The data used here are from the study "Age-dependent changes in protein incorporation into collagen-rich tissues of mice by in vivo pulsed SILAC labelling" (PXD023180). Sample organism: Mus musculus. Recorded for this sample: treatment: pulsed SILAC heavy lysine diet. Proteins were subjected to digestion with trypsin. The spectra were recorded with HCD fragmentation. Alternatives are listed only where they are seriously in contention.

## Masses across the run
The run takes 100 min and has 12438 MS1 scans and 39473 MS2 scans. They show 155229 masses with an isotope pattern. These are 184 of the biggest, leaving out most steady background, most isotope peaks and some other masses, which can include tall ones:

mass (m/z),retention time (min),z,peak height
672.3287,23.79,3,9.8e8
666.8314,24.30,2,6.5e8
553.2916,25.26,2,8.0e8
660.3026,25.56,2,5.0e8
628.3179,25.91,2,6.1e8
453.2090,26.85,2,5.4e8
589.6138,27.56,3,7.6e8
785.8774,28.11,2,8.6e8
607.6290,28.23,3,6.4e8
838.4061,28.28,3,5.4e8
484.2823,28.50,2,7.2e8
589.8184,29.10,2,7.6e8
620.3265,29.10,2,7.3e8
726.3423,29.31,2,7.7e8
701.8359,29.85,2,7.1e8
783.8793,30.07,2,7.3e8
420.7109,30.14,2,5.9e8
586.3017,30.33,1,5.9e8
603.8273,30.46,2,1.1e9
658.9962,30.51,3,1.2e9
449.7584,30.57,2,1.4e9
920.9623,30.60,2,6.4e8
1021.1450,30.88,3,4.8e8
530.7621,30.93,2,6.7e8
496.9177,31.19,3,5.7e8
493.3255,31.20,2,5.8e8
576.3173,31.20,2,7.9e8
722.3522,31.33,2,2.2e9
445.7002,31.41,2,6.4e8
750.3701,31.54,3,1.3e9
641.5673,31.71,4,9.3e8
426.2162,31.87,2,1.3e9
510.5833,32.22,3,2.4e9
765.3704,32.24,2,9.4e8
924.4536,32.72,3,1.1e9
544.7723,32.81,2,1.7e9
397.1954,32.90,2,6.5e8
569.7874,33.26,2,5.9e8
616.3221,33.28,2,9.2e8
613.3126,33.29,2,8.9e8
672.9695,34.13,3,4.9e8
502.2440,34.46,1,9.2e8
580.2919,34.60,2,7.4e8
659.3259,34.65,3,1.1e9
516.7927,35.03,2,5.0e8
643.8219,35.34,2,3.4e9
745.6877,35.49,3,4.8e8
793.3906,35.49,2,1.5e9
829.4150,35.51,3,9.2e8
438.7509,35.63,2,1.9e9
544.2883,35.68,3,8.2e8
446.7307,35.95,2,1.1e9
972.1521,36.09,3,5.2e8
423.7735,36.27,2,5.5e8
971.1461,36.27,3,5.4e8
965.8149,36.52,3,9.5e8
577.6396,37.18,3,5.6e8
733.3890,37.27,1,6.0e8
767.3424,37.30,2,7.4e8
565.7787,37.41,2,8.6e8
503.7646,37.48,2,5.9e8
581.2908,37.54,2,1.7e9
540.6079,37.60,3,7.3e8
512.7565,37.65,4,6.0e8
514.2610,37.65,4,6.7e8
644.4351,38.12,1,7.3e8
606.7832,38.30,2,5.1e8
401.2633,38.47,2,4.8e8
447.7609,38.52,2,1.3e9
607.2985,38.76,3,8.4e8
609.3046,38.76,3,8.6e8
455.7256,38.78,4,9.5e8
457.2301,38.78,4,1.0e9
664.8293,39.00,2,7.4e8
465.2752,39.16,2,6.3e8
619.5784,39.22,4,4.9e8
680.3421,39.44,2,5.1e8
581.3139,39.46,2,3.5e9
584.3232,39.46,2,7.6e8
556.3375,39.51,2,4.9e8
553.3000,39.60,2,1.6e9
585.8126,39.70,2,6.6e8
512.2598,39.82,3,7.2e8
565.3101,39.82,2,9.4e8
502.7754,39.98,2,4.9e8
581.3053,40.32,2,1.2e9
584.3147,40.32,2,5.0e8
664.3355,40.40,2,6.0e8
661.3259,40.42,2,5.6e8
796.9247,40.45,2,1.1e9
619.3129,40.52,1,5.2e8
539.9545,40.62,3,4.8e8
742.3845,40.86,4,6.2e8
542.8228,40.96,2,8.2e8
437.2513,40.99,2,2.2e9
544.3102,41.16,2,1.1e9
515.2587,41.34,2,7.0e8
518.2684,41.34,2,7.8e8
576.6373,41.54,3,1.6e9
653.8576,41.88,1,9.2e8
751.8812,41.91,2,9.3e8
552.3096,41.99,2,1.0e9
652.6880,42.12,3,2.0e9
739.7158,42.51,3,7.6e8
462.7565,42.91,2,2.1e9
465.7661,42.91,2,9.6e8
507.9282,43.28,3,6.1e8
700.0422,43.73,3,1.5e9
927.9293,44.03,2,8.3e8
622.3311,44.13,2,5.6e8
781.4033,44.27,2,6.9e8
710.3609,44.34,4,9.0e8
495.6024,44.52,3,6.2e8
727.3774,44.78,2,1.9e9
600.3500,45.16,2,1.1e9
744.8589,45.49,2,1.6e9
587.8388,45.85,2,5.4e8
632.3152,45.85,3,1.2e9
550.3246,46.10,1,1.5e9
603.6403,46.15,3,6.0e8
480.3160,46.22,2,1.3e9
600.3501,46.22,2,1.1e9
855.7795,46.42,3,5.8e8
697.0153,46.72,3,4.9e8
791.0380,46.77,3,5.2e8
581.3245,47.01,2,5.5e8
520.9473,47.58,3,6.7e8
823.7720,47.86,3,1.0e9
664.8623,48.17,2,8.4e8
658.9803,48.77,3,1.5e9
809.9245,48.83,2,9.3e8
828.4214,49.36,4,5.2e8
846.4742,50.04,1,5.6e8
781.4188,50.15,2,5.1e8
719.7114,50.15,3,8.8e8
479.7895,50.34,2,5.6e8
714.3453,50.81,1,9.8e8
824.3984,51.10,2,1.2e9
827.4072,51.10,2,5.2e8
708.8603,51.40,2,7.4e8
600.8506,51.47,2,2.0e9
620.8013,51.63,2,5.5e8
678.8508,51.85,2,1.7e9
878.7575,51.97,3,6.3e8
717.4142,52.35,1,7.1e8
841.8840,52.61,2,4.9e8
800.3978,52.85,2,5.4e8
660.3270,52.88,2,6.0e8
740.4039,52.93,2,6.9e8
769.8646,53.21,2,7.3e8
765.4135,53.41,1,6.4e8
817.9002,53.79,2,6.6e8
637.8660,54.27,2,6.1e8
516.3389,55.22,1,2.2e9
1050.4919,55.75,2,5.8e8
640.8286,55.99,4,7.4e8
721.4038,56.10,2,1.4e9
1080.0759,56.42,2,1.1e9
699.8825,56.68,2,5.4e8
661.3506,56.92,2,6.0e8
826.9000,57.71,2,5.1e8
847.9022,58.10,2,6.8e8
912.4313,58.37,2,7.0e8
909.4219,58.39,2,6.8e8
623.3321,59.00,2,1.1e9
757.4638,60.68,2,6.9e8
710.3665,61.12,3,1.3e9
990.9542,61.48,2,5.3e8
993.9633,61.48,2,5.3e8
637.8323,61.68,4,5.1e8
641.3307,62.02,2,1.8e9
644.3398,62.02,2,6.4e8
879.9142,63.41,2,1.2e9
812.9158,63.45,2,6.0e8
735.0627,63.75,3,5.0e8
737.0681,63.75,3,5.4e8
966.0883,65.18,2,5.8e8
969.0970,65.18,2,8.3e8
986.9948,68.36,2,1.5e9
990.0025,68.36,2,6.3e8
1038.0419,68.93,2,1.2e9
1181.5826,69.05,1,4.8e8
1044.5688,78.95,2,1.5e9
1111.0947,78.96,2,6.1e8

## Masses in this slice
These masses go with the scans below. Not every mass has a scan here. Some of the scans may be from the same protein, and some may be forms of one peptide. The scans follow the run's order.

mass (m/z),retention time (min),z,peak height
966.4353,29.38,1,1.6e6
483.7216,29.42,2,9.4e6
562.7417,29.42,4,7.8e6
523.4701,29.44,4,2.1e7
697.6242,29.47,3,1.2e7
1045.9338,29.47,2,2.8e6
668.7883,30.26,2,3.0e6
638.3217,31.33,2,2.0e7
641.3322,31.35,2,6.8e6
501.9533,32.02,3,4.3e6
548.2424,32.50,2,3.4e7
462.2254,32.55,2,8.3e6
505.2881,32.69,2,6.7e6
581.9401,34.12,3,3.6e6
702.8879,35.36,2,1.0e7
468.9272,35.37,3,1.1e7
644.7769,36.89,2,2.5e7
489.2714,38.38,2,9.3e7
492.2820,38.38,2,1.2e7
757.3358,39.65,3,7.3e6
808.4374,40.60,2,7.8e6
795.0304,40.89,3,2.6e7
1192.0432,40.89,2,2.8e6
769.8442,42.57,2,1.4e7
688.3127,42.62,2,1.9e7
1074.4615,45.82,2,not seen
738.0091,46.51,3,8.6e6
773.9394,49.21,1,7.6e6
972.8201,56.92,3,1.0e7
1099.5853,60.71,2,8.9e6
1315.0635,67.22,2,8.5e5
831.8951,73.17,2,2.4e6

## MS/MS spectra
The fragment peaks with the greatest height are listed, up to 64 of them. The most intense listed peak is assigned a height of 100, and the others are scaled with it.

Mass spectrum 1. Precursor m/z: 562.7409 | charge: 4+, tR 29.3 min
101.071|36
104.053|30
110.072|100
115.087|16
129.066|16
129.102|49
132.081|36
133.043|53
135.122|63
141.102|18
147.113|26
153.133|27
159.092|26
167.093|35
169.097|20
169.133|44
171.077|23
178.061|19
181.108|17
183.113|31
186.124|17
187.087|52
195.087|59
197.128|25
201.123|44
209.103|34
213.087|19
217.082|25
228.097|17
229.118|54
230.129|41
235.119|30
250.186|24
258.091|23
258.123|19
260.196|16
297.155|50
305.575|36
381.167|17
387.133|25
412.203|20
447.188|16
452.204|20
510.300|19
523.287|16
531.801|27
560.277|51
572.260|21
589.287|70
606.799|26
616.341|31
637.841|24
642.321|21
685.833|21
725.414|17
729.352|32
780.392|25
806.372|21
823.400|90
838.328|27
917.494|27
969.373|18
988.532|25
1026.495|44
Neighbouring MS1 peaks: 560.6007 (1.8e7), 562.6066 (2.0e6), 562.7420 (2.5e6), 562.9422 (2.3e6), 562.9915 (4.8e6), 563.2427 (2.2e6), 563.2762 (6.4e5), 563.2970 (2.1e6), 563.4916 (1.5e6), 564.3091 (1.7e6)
Annotated peaks:
110.072  H immonium
823.400  y6
589.287  y4
133.043  C(cam) immonium
560.277  y9²⁺
297.155  PAQ internal
230.129  a2
101.071  Q immonium
104.053  M immonium
838.328  b7
159.092  W immonium
387.133  PC[+57.0215]E internal
572.260  y4-NH3
806.372  y6-NH3
412.203  y6²⁺
452.204  b4
258.123  b2
969.373  b8
381.167  WGH internal
Best candidate: AWGHPC[+57.0215]EMC[+57.0215]PAQPHPC[+57.0215]R[+0.9840]R, 0.30 or AWGHPC[+57.0215]EMC[+57.0215]PAQPHPC[+57.0215]RR[+0.9840], 0.10
Positional isomers that this scan does not fully resolve.
From: Fibrillin-1 (Fbn1, Q61554), if the peptide is right

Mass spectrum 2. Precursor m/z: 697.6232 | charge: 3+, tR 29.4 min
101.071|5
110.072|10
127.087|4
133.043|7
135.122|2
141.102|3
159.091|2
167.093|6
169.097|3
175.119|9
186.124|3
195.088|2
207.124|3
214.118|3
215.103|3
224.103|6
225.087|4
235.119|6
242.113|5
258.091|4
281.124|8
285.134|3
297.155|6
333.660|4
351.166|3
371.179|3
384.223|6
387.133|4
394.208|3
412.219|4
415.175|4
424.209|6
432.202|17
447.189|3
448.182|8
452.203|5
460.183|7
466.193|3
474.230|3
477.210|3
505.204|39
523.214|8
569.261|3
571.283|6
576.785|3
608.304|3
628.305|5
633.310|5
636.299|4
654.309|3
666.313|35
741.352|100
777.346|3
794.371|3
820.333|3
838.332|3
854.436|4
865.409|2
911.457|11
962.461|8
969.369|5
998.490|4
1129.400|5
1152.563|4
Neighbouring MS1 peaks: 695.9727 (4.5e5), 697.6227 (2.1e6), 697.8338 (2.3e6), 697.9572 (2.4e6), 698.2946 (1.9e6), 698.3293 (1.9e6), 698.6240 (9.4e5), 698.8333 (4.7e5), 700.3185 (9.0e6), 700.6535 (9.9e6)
Annotated peaks:
666.313  y5
432.202  y3
110.072  H immonium
175.119  y1
962.461  y8
133.043  C(cam) immonium
297.155  PAQ internal
424.209  a4
101.071  Q immonium
1129.400  b9
452.203  b4
969.369  b8
333.660  y5²⁺
387.133  PC[+57.0215]E internal
415.175  y3-NH3
794.371  y6
777.346  y6-NH3
820.333  y13²⁺
569.261  y4
394.208  PAQP internal
838.332  b7
285.134  y4²⁺
159.091  W immonium
865.409  y7
Best candidate: AWGHPC[+57.0215]EMC[+57.0215]PAQPHPC[+57.0215]R, 0.99
From: Fibrillin-1 (Fbn1, Q61554)

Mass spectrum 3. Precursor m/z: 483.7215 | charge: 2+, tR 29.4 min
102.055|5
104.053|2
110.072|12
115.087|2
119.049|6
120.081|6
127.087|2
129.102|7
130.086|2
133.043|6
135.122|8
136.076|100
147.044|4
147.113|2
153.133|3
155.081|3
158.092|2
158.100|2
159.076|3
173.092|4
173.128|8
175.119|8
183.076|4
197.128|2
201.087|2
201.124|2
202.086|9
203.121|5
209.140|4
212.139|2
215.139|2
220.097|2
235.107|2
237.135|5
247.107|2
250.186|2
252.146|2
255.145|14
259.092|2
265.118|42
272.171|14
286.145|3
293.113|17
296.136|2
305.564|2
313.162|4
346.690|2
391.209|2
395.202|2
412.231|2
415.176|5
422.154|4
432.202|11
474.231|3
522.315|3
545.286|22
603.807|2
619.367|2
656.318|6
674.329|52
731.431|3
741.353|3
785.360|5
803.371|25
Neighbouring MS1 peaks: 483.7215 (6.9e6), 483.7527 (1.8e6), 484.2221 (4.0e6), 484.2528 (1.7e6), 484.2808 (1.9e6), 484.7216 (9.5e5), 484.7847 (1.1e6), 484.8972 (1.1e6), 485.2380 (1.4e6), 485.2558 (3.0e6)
Annotated peaks:
136.076  Y immonium
674.329  y5
265.118  a2
803.371  y6
545.286  y4
293.113  b2
272.171  y2
255.145  y2-NH3
432.202  y3
175.119  y1
656.318  y5-H2O
133.043  C(cam) immonium
102.055  E immonium
785.360  y6-H2O
415.176  y3-NH3
422.154  b3
259.092  EE internal
158.092  y1-NH3
Best candidate: YEELC[+57.0215]PR, 0.99
From: Fibrillin-1 (Fbn1, Q61554) (or a close relative)

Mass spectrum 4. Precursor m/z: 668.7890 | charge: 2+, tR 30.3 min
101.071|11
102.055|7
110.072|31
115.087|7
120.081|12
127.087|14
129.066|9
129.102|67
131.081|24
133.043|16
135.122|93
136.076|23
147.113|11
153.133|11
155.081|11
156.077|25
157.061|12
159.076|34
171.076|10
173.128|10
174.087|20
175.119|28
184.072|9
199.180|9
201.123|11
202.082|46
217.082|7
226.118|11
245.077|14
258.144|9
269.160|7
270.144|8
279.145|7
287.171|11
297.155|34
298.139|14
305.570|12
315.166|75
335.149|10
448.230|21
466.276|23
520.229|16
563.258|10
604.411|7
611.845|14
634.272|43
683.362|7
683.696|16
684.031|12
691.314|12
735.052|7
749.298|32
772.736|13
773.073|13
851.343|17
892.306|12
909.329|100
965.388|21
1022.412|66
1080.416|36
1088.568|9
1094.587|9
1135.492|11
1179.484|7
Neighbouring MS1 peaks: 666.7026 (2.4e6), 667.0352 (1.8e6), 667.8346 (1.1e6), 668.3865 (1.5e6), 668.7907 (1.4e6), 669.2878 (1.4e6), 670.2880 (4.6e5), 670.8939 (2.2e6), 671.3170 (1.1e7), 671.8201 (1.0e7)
Annotated peaks:
909.329  y7
315.166  b3
1022.412  y8
202.082  b2
634.272  y5
297.155  b3-H2O
749.298  y6
175.119  y1
174.087  a2
520.229  y4
133.043  C(cam) immonium
298.139  b3-NH3
892.306  y7-NH3
1135.492  y9
287.171  a3
201.123  SL internal
101.071  Q immonium
173.128  SL-CO internal
335.149  y2
184.072  b2-H2O
Best candidate: NSLLC[+57.0215]DNGQC[+57.0215]R, 0.99
From: Fibrillin-1 (Fbn1, Q61554)

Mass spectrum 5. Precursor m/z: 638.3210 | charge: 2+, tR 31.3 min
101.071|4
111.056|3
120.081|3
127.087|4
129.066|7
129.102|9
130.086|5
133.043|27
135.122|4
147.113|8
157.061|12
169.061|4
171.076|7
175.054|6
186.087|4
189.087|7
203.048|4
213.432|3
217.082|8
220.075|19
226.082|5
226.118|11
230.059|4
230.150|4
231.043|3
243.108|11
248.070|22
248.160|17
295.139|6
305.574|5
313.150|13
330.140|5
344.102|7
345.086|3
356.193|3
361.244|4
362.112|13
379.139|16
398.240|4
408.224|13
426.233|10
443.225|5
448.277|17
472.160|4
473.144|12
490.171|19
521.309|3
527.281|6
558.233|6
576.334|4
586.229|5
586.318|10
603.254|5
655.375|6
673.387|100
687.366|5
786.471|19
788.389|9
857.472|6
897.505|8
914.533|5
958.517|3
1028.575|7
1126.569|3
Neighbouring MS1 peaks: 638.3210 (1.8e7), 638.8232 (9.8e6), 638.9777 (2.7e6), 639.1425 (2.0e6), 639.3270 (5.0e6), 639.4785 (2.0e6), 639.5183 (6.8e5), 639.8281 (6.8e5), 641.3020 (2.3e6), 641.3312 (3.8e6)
Annotated peaks:
673.387  y6
133.043  a1
248.070  b2
220.075  a2
786.471  y7
490.171  b4
448.277  y4
248.160  y2
313.150  PQS internal
362.112  b3
473.144  b4-NH3
243.108  NQ internal
226.118  PQ internal
426.233  LPQS internal
129.102  y1-H2O
147.113  y1
897.505  y8-NH3
1028.575  y9
344.102  b3-H2O
295.139  PQS-H2O internal
527.281  PQSIT internal
655.375  y6-H2O
130.086  y1-NH3
586.229  b5-NH3
914.533  y8
443.225  SNQL internal
603.254  b5
330.140  SNQ internal
361.244  y3
101.071  Q immonium
230.059  b2-H2O
576.334  y5
230.150  y2-H2O
472.160  b4-H2O
356.193  NQL internal
345.086  b3-NH3
Best candidate: C[+57.0215]SNQLPQSITK, 0.99
From: Fibrillin-1 (Fbn1, Q61554)

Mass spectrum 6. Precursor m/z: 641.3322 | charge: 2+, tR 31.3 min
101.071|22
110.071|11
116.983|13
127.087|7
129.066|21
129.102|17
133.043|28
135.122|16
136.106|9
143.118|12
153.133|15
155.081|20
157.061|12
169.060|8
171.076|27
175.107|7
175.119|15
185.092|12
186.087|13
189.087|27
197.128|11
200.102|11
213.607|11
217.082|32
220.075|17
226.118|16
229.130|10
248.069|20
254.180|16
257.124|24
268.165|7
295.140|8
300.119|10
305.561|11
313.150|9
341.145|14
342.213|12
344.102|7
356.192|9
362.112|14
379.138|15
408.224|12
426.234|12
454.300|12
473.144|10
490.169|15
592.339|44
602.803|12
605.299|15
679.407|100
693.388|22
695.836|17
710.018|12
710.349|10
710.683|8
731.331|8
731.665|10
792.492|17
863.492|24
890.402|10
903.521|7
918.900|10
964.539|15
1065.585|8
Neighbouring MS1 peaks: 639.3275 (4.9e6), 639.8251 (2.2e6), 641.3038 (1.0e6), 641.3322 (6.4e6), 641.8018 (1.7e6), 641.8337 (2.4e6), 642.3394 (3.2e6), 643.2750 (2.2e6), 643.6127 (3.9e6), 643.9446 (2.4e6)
Against scan 5, the neutral mass is about 6.02 Da heavier. The peaks in common include that scan's b2, b3 and b4. Shifted by that mass: scan 5's y1 to 153.133, y2 to 254.180, y4 to 454.300, y6 to 679.407, y7 to 792.492.
Annotated peaks:
679.407  y6
133.043  a1
101.071  Q immonium
248.069  b2
792.492  y7
220.075  a2
135.122  y1-H2O
254.180  y2
153.133  y1
490.169  b4
362.112  b3
426.234  LPQS internal
454.300  y4
473.144  b4-NH3
136.106  y1-NH3
313.150  PQS internal
356.192  NQL internal
295.140  PQS-H2O internal
344.102  b3-H2O
903.521  y8-NH3
Best candidate: C[+57.0215]SNQLPQSITK[+6.0201], 0.99
From: Fibrillin-1 (Fbn1, Q61554)

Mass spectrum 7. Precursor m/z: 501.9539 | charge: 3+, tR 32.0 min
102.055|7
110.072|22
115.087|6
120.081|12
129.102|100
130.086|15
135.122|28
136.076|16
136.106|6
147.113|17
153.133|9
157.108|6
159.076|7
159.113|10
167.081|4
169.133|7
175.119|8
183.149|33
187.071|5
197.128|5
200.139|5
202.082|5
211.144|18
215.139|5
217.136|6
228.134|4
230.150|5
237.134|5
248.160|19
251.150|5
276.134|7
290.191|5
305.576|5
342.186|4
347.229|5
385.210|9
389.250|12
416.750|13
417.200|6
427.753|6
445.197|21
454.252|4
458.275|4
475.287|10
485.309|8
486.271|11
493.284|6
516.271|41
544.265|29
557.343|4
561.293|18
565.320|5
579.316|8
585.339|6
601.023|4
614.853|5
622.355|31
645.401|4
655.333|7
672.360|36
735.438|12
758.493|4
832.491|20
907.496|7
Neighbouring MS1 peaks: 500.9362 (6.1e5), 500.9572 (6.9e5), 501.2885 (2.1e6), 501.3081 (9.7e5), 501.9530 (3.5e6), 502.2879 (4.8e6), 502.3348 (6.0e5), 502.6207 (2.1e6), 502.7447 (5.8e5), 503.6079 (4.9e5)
Annotated peaks:
129.102  y1-H2O
516.271  a5
672.360  b6
622.355  y6
544.265  b5
445.197  b4
832.491  y8
248.160  y2
147.113  y1
130.086  y1-NH3
416.750  y8²⁺
120.081  F immonium
735.438  y7
486.271  PLFGA internal
475.287  y5
385.210  b7²⁺
579.316  b11²⁺
276.134  FGA internal
655.333  b6-NH3
585.339  PLFGAV internal
417.200  a4
230.150  y2-H2O
347.229  y3
342.186  b3
228.134  GAV internal
Best candidate: RGQCVKPLFGAVTK, 0.99
From: Fibrillin-1 (Fbn1, Q61554)

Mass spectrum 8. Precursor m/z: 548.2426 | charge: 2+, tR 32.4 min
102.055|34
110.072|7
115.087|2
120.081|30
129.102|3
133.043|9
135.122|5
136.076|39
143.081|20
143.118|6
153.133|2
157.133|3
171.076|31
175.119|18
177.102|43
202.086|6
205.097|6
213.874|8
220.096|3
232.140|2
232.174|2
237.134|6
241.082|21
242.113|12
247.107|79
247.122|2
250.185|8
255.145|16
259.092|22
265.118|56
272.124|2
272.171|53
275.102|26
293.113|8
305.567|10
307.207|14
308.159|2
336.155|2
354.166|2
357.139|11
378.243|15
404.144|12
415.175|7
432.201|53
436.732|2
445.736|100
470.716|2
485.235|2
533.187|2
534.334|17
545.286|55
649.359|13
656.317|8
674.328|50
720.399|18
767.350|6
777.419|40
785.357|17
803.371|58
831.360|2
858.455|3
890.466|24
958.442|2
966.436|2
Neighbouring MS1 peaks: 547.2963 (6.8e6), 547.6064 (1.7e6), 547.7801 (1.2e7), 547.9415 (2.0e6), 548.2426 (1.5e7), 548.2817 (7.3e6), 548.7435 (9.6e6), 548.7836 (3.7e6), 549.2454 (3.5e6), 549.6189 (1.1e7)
Compared with scan 3, this peptide measures about 129.04 Da heavier. The peaks in common include scan 3's y1, y2, y3, y4, y5 and y6.
Annotated peaks:
803.371  y6
265.118  a2
545.286  y4
432.201  y3
272.171  y2
674.328  y5
136.076  Y immonium
102.055  a1
275.102  b2-H2O
259.092  EE internal
241.082  EE-H2O internal
175.119  y1
785.357  y6-H2O
255.145  y2-NH3
404.144  b3-H2O
133.043  C(cam) immonium
656.317  y5-H2O
293.113  b2
415.175  y3-NH3
533.187  b4-H2O
966.436  y7
Best candidate: EYEELC[+57.0215]PR, 0.99
From: Fibrillin-1 (Fbn1, Q61554)

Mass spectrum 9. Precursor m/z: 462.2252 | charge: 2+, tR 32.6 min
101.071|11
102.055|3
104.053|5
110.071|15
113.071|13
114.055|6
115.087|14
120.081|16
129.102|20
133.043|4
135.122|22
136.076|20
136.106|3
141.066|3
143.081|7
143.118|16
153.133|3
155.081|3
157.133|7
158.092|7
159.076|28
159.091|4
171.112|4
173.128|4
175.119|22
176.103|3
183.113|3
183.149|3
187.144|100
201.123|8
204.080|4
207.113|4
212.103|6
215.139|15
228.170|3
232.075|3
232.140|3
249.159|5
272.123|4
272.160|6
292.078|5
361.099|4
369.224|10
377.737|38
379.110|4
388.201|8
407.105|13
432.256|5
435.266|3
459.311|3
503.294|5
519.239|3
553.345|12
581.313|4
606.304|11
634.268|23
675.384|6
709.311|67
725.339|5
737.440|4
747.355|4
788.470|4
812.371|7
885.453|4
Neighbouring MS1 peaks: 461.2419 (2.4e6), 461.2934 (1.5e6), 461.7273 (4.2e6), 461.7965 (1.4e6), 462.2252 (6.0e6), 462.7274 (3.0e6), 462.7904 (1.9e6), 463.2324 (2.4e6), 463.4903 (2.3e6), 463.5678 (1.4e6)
Annotated peaks:
187.144  a2
709.311  y7
175.119  y1
215.139  b2
606.304  y6
158.092  y1-NH3
272.160  ATV internal
503.294  y5
432.256  y4
379.110  CCAT internal
232.140  y2
Best candidate: TLCCATVGR, 0.99
From: Fibrillin-1 (Fbn1, Q61554)

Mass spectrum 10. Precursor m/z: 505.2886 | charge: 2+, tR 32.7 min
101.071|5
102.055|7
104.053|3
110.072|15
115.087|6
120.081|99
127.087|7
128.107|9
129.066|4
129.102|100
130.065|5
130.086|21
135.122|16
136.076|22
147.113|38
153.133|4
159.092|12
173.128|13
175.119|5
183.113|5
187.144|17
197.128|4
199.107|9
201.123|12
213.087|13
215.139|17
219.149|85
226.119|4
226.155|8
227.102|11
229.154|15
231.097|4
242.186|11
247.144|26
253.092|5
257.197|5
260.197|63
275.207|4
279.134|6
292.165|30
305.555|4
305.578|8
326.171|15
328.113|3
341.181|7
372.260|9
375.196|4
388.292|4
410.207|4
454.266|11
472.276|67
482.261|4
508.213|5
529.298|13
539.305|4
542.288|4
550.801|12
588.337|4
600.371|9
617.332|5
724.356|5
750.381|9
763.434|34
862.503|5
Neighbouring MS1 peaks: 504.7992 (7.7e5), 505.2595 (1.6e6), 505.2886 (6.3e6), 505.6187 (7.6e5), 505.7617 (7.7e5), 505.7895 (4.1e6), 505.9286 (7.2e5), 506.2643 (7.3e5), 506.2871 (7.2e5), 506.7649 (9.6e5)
Annotated peaks:
129.102  y1-H2O
120.081  F immonium
219.149  a2
472.276  y4
260.197  y2
147.113  y1
763.434  y6
292.165  YK internal
247.144  b2
136.076  Y immonium
130.086  y1-NH3
326.171  PDL internal
213.087  PD internal
242.186  y2-H2O
454.266  y4-H2O
600.371  y5
750.381  b6
226.155  KP internal
341.181  KPD internal
862.503  y7
410.207  b3
Best candidate: FVYKPDLK, 0.99
From: Fibrillin-1 (Fbn1, Q61554)

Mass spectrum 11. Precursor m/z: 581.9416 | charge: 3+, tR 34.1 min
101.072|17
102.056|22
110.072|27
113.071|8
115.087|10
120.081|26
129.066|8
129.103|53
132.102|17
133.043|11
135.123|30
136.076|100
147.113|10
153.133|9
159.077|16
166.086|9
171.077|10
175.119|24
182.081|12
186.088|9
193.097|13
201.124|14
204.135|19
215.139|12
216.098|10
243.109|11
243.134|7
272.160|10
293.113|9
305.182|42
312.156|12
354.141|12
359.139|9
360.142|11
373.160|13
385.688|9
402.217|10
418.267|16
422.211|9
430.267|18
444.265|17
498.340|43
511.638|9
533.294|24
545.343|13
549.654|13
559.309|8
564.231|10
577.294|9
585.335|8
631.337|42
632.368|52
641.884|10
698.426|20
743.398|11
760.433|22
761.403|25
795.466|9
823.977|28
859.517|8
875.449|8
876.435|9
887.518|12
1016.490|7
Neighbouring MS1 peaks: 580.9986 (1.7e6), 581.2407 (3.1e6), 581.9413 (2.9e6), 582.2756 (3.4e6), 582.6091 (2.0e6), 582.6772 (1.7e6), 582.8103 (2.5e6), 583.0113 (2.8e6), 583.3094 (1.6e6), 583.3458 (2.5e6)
Annotated peaks:
136.076  Y immonium
129.103  y1-H2O
632.368  y6
305.182  y3
761.403  y7
533.294  y5
102.056  E immonium
204.135  y2
418.267  y4
201.124  y4-NH3²⁺
373.160  b6-H2O²⁺
193.097  b3-NH3²⁺
133.043  C(cam) immonium
743.398  y7-H2O
272.160  ITG internal
147.113  y1
402.217  b3
Best candidate: KC[+57.0215]IC[+57.0215]NSGYEVDITGK, 0.99
From: Fibrillin-1 (Fbn1, Q61554)

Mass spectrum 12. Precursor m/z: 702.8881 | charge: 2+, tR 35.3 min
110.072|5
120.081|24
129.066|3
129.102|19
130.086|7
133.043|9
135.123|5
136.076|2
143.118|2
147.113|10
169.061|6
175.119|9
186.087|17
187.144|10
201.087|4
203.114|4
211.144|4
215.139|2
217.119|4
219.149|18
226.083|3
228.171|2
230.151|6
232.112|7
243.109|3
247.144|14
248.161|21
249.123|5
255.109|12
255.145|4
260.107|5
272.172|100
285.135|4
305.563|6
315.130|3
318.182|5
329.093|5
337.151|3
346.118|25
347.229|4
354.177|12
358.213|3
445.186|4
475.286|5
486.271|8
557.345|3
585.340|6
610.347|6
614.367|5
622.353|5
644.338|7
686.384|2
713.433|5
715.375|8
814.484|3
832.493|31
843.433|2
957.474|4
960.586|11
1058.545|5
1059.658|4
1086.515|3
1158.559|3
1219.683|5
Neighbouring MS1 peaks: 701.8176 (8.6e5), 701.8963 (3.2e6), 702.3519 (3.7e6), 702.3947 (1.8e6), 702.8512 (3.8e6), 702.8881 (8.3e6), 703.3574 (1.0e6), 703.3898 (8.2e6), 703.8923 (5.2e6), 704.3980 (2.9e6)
Compared with scan 7, this peptide measures about 99.08 Da lighter. Recurring here: scan 7's y1, y2, y3, y5, y6 and y8. Moved by the same mass: scan 7's b4 to 346.118 (b3 here), b5 to 445.186 (b4 here).
Annotated peaks:
832.493  y8
346.118  b3
120.081  F immonium
248.161  y2
129.102  y1-H2O
186.087  b2
960.586  y9
147.113  y1
133.043  C(cam) immonium
486.271  PLFGA internal
130.086  y1-NH3
585.340  PLFGAV internal
230.151  y2-H2O
169.061  b2-NH3
610.347  y11²⁺
1058.545  b10
622.353  y6
329.093  b3-NH3
1219.683  y11
475.286  y5
445.186  b4
347.229  y3
1059.658  y10
814.484  y8-H2O
358.213  PLF internal
Best candidate: GQC[+57.0215]VKPLFGAVTK, 0.99
From: Fibrillin-1 (Fbn1, Q61554)
Likely also present: VFAENQAGLSDPR, 2+, precursor 702.35. Ions: y1 175.119, b2 247.144, y2 272.172, b3 318.182, y6 644.338, y7 715.375, y8 843.433, y9 957.474, y10 1086.515

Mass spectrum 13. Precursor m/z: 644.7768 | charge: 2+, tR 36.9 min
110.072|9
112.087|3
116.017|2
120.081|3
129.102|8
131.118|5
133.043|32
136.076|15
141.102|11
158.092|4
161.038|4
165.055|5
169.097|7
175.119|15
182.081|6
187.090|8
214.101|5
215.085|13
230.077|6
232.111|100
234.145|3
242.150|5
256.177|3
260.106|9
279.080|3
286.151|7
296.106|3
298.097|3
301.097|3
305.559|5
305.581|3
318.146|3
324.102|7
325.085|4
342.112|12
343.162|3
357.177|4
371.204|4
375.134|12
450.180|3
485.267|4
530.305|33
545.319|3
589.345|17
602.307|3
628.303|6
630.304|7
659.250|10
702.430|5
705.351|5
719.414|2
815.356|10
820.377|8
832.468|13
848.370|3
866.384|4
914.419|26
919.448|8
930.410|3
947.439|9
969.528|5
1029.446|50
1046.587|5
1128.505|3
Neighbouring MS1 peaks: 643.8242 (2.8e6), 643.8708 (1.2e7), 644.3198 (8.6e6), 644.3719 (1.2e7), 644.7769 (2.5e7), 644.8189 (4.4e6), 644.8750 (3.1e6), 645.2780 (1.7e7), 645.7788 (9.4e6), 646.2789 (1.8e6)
Annotated peaks:
232.111  a2
1029.446  y8
133.043  a1
914.419  y7
136.076  Y immonium
342.112  y2
375.134  b3
659.250  y5
815.356  y6
947.439  b8
260.106  b2
919.448  a8
324.102  y2-H2O
630.304  b5
182.081  y1
371.204  DVR internal
318.146  PGY internal
112.087  R-NH3 immonium
256.177  VR internal
1128.505  y9
602.307  a5
930.410  b8-NH3
Best candidate: C[+57.0215]VDVRPGYC[+57.0215]Y, 0.99
From: Fibrillin-1 (Fbn1, Q61554)

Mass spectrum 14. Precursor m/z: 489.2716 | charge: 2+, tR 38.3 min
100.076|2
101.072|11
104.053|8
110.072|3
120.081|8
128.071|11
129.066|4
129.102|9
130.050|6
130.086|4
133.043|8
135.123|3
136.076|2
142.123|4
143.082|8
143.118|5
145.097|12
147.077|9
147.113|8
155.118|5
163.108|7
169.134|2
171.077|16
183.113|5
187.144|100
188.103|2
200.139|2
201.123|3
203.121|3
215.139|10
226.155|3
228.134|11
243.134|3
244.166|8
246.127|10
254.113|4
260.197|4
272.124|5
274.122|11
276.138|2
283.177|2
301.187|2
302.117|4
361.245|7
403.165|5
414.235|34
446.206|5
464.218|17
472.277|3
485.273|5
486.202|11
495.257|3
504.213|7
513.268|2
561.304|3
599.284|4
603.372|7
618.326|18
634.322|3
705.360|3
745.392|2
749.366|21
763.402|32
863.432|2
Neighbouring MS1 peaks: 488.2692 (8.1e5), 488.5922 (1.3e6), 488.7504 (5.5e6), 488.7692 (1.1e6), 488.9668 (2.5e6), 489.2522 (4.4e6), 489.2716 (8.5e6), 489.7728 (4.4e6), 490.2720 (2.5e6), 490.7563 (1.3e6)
Annotated peaks:
187.144  a2
763.402  y6
215.139  b2
129.102  y1-H2O
147.113  y1
133.043  C(cam) immonium
504.213  C[+57.0215]IET internal
361.245  y3
603.372  y5
403.165  C[+57.0215]IE internal
260.197  y2
599.284  b5-H2O
130.086  y1-NH3
472.277  y4-H2O
745.392  y6-H2O
Best candidate: TIC[+57.0215]IETIK, 0.99
From: Fibrillin-1 (Fbn1, Q61554)

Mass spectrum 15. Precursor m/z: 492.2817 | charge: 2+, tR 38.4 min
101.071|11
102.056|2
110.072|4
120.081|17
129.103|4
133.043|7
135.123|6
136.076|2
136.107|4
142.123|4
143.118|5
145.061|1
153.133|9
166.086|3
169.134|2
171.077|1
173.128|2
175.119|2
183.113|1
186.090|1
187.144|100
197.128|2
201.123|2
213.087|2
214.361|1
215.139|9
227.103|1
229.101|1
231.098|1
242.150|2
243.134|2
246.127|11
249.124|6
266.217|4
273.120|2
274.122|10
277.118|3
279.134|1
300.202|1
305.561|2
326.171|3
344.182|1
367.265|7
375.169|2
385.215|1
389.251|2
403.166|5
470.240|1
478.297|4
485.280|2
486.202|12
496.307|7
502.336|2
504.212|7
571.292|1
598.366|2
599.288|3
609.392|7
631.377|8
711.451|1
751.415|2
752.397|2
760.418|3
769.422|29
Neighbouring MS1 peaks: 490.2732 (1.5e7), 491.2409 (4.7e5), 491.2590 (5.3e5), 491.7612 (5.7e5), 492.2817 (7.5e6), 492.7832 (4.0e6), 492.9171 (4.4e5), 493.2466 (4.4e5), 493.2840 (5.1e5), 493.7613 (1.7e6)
Against scan 14, the neutral mass is about 6.02 Da heavier. Shared peaks include that scan's b2. Shifted by that mass: scan 14's y1 to 153.133, y2 to 266.217, y3 to 367.265, y5 to 609.392, y6 to 769.422.
Annotated peaks:
187.144  a2
769.422  y6
246.127  IC[+57.0215]-CO internal
274.122  IC[+57.0215] internal
215.139  b2
153.133  y1
496.307  y4
367.265  y3
609.392  y5
504.212  C[+57.0215]IET internal
133.043  C(cam) immonium
135.123  y1-H2O
403.166  C[+57.0215]IE internal
136.107  y1-NH3
478.297  y4-H2O
266.217  y2
599.288  b5-H2O
326.171  IET-H2O internal
752.397  y6-NH3
197.128  b2-H2O
102.056  E immonium
375.169  b3
243.134  IE internal
751.415  y6-H2O
213.087  ET-H2O internal
344.182  IET internal
385.215  y6²⁺
231.098  ET internal
470.240  b4-H2O
Best candidate: TIC[+57.0215]IETIK[+6.0201], 0.99
From: Fibrillin-1 (Fbn1, Q61554)

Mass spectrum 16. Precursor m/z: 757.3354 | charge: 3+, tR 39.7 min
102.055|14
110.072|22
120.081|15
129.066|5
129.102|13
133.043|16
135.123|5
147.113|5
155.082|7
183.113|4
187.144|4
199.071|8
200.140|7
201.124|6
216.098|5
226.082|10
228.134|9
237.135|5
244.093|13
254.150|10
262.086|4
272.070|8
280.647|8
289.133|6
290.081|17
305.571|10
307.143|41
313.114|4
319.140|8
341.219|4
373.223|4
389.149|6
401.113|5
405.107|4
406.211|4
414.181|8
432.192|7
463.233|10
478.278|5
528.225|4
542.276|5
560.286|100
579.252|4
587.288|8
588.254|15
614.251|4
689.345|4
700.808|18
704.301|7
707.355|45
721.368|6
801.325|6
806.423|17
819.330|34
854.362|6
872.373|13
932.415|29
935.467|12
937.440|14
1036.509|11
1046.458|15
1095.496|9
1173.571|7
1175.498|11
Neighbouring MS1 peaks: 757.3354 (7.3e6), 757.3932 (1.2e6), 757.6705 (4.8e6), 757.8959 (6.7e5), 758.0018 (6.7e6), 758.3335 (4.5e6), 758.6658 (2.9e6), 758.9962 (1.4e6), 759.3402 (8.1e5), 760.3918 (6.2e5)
Annotated peaks:
560.286  y5
707.355  y6
307.143  y2
819.330  b7
932.415  b8
806.423  y7
290.081  C[+57.0215]E internal
133.043  C(cam) immonium
588.254  b10²⁺
120.081  F immonium
1046.458  b9
102.055  E immonium
129.102  y1-H2O
244.093  NE internal
935.467  y8
1175.498  b10
463.233  y4
226.082  NE-H2O internal
254.150  PGV internal
228.134  IN internal
1095.496  y9
414.181  PGVC[+57.0215] internal
280.647  y5²⁺
272.070  C[+57.0215]E-H2O internal
155.082  PG internal
200.140  IN-CO internal
704.301  b6
389.149  C[+57.0215]EV internal
289.133  y2-H2O
801.325  b7-H2O
147.113  y1
216.098  NE-CO internal
405.107  C[+57.0215]ED internal
262.086  C[+57.0215]E-CO internal
406.211  y3
579.252  b10-H2O²⁺
Best candidate: KGTQC[+57.0215]EDINEC[+57.0215]EVFPGVC[+57.0215]K, 0.99
From: Fibrillin-1 (Fbn1, Q61554)

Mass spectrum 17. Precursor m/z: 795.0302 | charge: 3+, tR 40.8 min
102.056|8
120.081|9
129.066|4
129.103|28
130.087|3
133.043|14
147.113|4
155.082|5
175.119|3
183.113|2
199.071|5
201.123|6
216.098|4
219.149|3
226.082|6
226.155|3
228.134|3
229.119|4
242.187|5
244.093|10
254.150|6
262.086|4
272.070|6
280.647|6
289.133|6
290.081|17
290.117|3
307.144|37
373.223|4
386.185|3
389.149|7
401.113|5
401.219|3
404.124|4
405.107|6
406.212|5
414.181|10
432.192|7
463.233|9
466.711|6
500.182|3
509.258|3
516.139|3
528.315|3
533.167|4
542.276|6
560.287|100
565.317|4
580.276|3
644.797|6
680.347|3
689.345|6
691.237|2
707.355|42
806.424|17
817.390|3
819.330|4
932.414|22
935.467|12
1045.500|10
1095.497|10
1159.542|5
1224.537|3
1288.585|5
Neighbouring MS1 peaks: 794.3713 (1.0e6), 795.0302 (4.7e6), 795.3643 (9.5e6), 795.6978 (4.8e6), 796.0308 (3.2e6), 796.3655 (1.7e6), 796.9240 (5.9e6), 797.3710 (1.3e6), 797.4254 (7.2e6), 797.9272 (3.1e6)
Compared with scan 16, this peptide measures about 113.08 Da heavier. Recurring here: that scan's y3, y4, y5, y5²⁺, y6, y7, y8 and y9. Shifted by that mass: that scan's b6 to 817.390 (b7 here), b7 to 932.414 (b8 here), b8 to 1045.500 (b9 here), b9 to 1159.542 (b10 here), b10 to 1288.585 (b11 here).
Annotated peaks:
560.287  y5
707.355  y6
307.144  y2
129.103  y1-H2O
932.414  b8
806.424  y7
290.081  C[+57.0215]E internal
133.043  C(cam) immonium
935.467  y8
244.093  NE internal
1045.500  b9
414.181  PGVC[+57.0215] internal
1095.497  y9
120.081  F immonium
463.233  y4
102.056  E immonium
389.149  C[+57.0215]EV internal
272.070  C[+57.0215]E-H2O internal
405.107  C[+57.0215]ED internal
254.150  PGV internal
280.647  y5²⁺
644.797  b11²⁺
226.082  NE-H2O internal
201.123  DI-CO internal
466.711  b8²⁺
289.133  y2-H2O
406.212  y3
242.187  b2
155.082  PG internal
1159.542  b10
1288.585  b11
262.086  C[+57.0215]E-CO internal
147.113  y1
216.098  NE-CO internal
229.119  DI internal
404.124  NEC[+57.0215] internal
533.167  QC[+57.0215]ED internal
228.134  IN internal
528.315  b5
817.390  b7
1224.537  y10
130.087  y1-NH3
401.219  VFPG internal
290.117  y2-NH3
580.276  b10²⁺
Best candidate: IKGTQC[+57.0215]EDINEC[+57.0215]EVFPGVC[+57.0215]K, 0.99
From: Fibrillin-1 (Fbn1, Q61554)

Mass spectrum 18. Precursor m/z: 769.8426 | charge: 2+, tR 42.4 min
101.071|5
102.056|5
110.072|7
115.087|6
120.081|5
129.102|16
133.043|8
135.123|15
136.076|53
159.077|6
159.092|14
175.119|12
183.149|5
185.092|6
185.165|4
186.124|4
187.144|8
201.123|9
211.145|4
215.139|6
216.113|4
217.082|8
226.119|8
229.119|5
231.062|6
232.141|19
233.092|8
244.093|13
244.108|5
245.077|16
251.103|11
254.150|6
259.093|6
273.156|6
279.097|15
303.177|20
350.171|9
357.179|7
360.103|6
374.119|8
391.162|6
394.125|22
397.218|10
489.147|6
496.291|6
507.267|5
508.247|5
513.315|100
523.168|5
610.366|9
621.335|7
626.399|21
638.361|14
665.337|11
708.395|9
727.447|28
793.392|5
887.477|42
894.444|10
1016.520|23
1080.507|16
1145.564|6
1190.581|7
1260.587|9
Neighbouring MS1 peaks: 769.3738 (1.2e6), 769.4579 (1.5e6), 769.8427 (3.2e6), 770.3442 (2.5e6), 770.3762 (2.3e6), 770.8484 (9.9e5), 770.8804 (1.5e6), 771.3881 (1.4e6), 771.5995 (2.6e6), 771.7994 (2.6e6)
Annotated peaks:
513.315  y5
136.076  Y immonium
887.477  y8
727.447  y7
1016.520  y9
394.125  b3
626.399  y6
303.177  y3
232.141  y2
245.077  DE internal
279.097  b2
175.119  y1
251.103  a2
1260.587  y11
133.043  C(cam) immonium
374.119  DEE internal
187.144  TL-CO internal
217.082  DE-CO internal
215.139  TL internal
231.062  DD internal
360.103  DDE internal
496.291  y5-NH3
1145.564  y10
259.093  EE internal
489.147  DDEE internal
102.056  E immonium
183.149  LP-CO internal
523.168  b4
211.145  LP internal
Best candidate: YDDEEC[+57.0215]TLPIAGR, 0.99
From: Fibrillin-1 (Fbn1, Q61554)

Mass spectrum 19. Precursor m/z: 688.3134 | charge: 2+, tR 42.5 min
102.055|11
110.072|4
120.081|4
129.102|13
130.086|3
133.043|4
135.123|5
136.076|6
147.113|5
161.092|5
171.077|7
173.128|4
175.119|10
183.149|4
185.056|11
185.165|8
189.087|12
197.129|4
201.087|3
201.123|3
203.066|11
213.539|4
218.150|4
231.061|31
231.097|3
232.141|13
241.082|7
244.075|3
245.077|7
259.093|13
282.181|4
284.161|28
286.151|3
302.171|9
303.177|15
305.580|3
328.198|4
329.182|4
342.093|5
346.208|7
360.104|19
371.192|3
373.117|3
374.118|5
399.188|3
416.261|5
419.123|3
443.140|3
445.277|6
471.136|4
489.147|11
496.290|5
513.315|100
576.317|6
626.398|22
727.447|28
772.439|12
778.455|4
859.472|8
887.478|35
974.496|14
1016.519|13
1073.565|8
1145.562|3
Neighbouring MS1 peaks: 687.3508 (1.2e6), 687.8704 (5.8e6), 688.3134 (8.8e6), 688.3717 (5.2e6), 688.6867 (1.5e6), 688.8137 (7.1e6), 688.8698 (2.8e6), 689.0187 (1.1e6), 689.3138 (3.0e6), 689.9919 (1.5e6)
Compared with scan 18, this peptide measures about 163.06 Da lighter. Shared peaks include scan 18's y2, y3, y5, y6, y7, y8, y9 and y10. Shifted by that mass: that scan's b3 to 231.061 (b2 here), b4 to 360.104 (b3 here).
Annotated peaks:
513.315  y5
887.478  y8
231.061  b2
727.447  y7
626.398  y6
360.104  b3
303.177  y3
232.141  y2
1016.519  y9
259.093  EE internal
203.066  a2
489.147  b4
102.055  E immonium
175.119  y1
245.077  DE internal
241.082  EE-H2O internal
342.093  b3-H2O
496.290  y5-NH3
416.261  y4
374.118  DEE internal
133.043  C(cam) immonium
471.136  b4-H2O
282.181  PIA internal
231.097  EE-CO internal
286.151  y3-NH3
419.123  EEC[+57.0215] internal
1145.562  y10
Best candidate: DDEEC[+57.0215]TLPIAGR, 0.99
From: Fibrillin-1 (Fbn1, Q61554)

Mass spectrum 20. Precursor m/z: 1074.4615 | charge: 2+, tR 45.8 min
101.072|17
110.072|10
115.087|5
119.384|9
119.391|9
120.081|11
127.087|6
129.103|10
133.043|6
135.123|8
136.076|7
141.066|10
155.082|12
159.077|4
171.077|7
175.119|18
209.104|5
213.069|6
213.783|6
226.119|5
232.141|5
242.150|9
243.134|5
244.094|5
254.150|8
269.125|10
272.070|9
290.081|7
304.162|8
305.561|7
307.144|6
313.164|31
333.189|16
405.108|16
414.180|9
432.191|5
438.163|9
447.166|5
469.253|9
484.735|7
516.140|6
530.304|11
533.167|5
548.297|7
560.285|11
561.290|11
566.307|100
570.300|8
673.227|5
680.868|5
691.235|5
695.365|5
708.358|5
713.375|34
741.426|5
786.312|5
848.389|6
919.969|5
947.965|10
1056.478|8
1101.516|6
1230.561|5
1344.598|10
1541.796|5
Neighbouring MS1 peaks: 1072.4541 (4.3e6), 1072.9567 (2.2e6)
Annotated peaks:
566.307  y5
713.375  y6
313.164  y2
101.072  Q immonium
405.108  C[+57.0215]ED internal
120.081  F immonium
269.125  b3-H2O
141.066  b2-H2O
1344.598  y11
414.180  PGVC[+57.0215] internal
469.253  y4
135.123  y1-H2O
254.150  PGV internal
1101.516  y9
133.043  C(cam) immonium
691.235  b6
1230.561  y10
533.167  QC[+57.0215]ED internal
447.166  b4
786.312  b7-H2O
673.227  b6-H2O
159.077  b2
Best candidate: GTQC[+57.0215]EDINEC[+57.0215]EVFPGVC[+57.0215]K[+6.0201], 0.99
From: Fibrillin-1 (Fbn1, Q61554)

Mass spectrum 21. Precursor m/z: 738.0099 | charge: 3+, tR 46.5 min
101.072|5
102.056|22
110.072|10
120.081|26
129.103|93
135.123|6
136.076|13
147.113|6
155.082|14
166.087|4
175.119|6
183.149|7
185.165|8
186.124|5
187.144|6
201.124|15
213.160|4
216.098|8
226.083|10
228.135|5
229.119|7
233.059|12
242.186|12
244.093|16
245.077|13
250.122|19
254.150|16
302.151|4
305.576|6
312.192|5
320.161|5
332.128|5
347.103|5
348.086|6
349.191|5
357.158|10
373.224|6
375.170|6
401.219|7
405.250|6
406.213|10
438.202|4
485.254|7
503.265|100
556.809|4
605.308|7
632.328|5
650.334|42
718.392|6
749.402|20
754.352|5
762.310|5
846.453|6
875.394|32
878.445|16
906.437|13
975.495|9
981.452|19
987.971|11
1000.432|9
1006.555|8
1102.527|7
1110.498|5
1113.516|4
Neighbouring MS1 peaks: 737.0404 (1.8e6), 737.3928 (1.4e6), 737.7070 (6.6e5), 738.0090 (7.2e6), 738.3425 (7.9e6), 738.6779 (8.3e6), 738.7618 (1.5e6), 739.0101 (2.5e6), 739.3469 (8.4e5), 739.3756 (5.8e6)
Annotated peaks:
503.265  y5
129.103  y1-H2O
650.334  y6
875.394  b8
120.081  F immonium
102.056  E immonium
749.402  y7
250.122  y2
981.452  y9
254.150  PGV internal
244.093  NE internal
878.445  y8
201.124  DI-CO internal
155.082  PG internal
245.077  ED internal
233.059  CE internal
242.186  b2
226.083  NE-H2O internal
357.158  PGVC internal
406.213  y4
216.098  NE-CO internal
1102.527  b10
401.219  VFPG internal
229.119  DI internal
147.113  y1
348.086  CED internal
101.072  Q immonium
228.135  IN internal
349.191  y3
1110.498  y10
186.124  KG internal
347.103  NEC internal
332.128  CEV internal
302.151  FPG internal
438.202  b8²⁺
Best candidate: IKGTQCEDINECEVFPGVCK, 0.99
From: Fibrillin-1 (Fbn1, Q61554)

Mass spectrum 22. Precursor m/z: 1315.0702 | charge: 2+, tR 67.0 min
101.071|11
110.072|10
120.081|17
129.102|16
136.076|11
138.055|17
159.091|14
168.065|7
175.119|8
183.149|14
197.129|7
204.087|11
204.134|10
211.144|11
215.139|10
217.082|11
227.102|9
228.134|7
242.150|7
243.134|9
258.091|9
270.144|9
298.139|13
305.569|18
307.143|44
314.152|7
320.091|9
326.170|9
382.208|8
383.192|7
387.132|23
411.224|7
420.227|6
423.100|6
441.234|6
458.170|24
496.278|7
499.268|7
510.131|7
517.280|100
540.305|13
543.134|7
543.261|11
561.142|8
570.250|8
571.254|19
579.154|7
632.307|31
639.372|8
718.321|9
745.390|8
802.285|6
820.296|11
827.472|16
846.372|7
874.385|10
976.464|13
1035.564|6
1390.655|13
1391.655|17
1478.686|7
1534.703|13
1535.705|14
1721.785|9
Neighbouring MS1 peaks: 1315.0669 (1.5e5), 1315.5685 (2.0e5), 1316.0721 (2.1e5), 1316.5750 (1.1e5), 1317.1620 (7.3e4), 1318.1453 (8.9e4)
Annotated peaks:
517.280  y5
307.143  y3
632.307  y6
1391.655  y13+i
129.102  y1-H2O
1535.705  y15+i
159.091  W immonium
976.464  y9
1534.703  y15
1390.655  y13
820.296  b9-H2O
217.082  b2
101.071  Q immonium
204.134  y2
320.091  b3
326.170  LDP internal
745.390  y7
510.131  b5
242.150  LGA internal
314.152  PIC internal
579.154  b6-H2O
423.100  b4
420.227  y4
Best candidate: SECCSSLGAAWGSPCTICQLDPICGK, 0.99
From: Fibrillin-1 (Fbn1, Q61554)

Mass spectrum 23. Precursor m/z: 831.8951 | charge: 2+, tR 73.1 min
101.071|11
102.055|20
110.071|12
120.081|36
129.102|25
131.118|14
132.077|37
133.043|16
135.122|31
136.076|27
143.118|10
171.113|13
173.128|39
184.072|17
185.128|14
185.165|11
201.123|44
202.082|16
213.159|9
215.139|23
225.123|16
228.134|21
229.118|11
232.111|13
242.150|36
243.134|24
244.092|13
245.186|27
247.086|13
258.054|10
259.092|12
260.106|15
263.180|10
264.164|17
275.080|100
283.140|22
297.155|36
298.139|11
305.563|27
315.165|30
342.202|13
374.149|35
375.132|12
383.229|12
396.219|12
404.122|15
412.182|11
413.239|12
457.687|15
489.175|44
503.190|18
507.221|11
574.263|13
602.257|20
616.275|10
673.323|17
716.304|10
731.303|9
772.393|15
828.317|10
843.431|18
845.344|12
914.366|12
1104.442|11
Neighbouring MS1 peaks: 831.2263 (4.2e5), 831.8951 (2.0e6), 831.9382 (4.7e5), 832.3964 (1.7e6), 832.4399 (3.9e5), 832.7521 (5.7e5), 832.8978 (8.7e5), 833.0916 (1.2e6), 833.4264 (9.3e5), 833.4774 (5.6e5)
Annotated peaks:
275.080  b2
489.175  b4
297.155  LNS-H2O internal
374.149  b3
315.165  LNS internal
245.186  y2
102.055  E immonium
602.257  b5
503.190  NEC[+57.0215]V internal
133.043  C(cam) immonium
404.122  NEC[+57.0215] internal
247.086  a2
574.263  a5
845.344  b7
375.132  C[+57.0215]VD internal
1104.442  b9
716.304  b6
828.317  b7-NH3
258.054  b2-NH3
Best candidate: NC[+57.0215]VDINEC[+57.0215]VLNSLL, 0.99
From: Fibrillin-1 (Fbn1, Q61554)

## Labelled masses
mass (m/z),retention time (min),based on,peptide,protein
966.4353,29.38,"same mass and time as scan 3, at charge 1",YEELC[+57.0215]PR,Fbn1 (or a close relative)
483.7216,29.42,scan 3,YEELC[+57.0215]PR,Fbn1 (or a close relative)
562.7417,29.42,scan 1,AWGHPC[+57.0215]EMC[+57.0215]PAQPHPC[+57.0215]R[+0.9840]R (only a guess),"Fbn1, if the peptide is right"
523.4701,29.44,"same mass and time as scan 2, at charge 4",AWGHPC[+57.0215]EMC[+57.0215]PAQPHPC[+57.0215]R,Fbn1
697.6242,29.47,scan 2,AWGHPC[+57.0215]EMC[+57.0215]PAQPHPC[+57.0215]R,Fbn1
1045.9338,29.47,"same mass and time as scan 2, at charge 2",AWGHPC[+57.0215]EMC[+57.0215]PAQPHPC[+57.0215]R,Fbn1
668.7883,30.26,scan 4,NSLLC[+57.0215]DNGQC[+57.0215]R,Fbn1
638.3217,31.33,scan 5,C[+57.0215]SNQLPQSITK,Fbn1
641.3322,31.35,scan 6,C[+57.0215]SNQLPQSITK[+6.0201],Fbn1
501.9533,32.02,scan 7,RGQCVKPLFGAVTK,Fbn1
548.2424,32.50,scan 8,EYEELC[+57.0215]PR,Fbn1
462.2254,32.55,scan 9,TLCCATVGR,Fbn1
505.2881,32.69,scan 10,FVYKPDLK,Fbn1
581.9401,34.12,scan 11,KC[+57.0215]IC[+57.0215]NSGYEVDITGK,Fbn1
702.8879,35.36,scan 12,GQC[+57.0215]VKPLFGAVTK,Fbn1
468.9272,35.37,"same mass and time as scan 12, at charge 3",GQC[+57.0215]VKPLFGAVTK,Fbn1
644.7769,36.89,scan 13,C[+57.0215]VDVRPGYC[+57.0215]Y,Fbn1
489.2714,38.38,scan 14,TIC[+57.0215]IETIK,Fbn1
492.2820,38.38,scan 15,TIC[+57.0215]IETIK[+6.0201],Fbn1
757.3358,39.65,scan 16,KGTQC[+57.0215]EDINEC[+57.0215]EVFPGVC[+57.0215]K,Fbn1
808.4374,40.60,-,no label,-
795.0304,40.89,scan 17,IKGTQC[+57.0215]EDINEC[+57.0215]EVFPGVC[+57.0215]K,Fbn1
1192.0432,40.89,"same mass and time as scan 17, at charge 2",IKGTQC[+57.0215]EDINEC[+57.0215]EVFPGVC[+57.0215]K,Fbn1
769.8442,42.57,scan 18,YDDEEC[+57.0215]TLPIAGR,Fbn1
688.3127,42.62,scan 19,DDEEC[+57.0215]TLPIAGR,Fbn1
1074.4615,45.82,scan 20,GTQC[+57.0215]EDINEC[+57.0215]EVFPGVC[+57.0215]K[+6.0201],Fbn1
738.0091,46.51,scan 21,IKGTQCEDINECEVFPGVCK,Fbn1
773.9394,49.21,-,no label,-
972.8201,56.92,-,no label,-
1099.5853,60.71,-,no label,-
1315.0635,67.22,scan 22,SECCSSLGAAWGSPCTICQLDPICGK,Fbn1
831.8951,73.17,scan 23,NC[+57.0215]VDINEC[+57.0215]VLNSLL,Fbn1

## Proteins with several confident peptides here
- Scans 2, 3, 4, 5, 6, 7, 8, 9, 10, 11, 12, 13, 14, 15, 16, 17, 18, 19, 20, 21, 22 and 23: 19 peptides of Fibrillin-1 (Fbn1, Q61554). These scans cover residues 207-232, 328-337, 345-355, 669-682, 749-784, 798-805, 845-852, 875-900, 905-924, 964-976 and 1005-1012 of its 2873 residues. 1 of the peptides could also come from a close relative. Scan 1 may belong here too.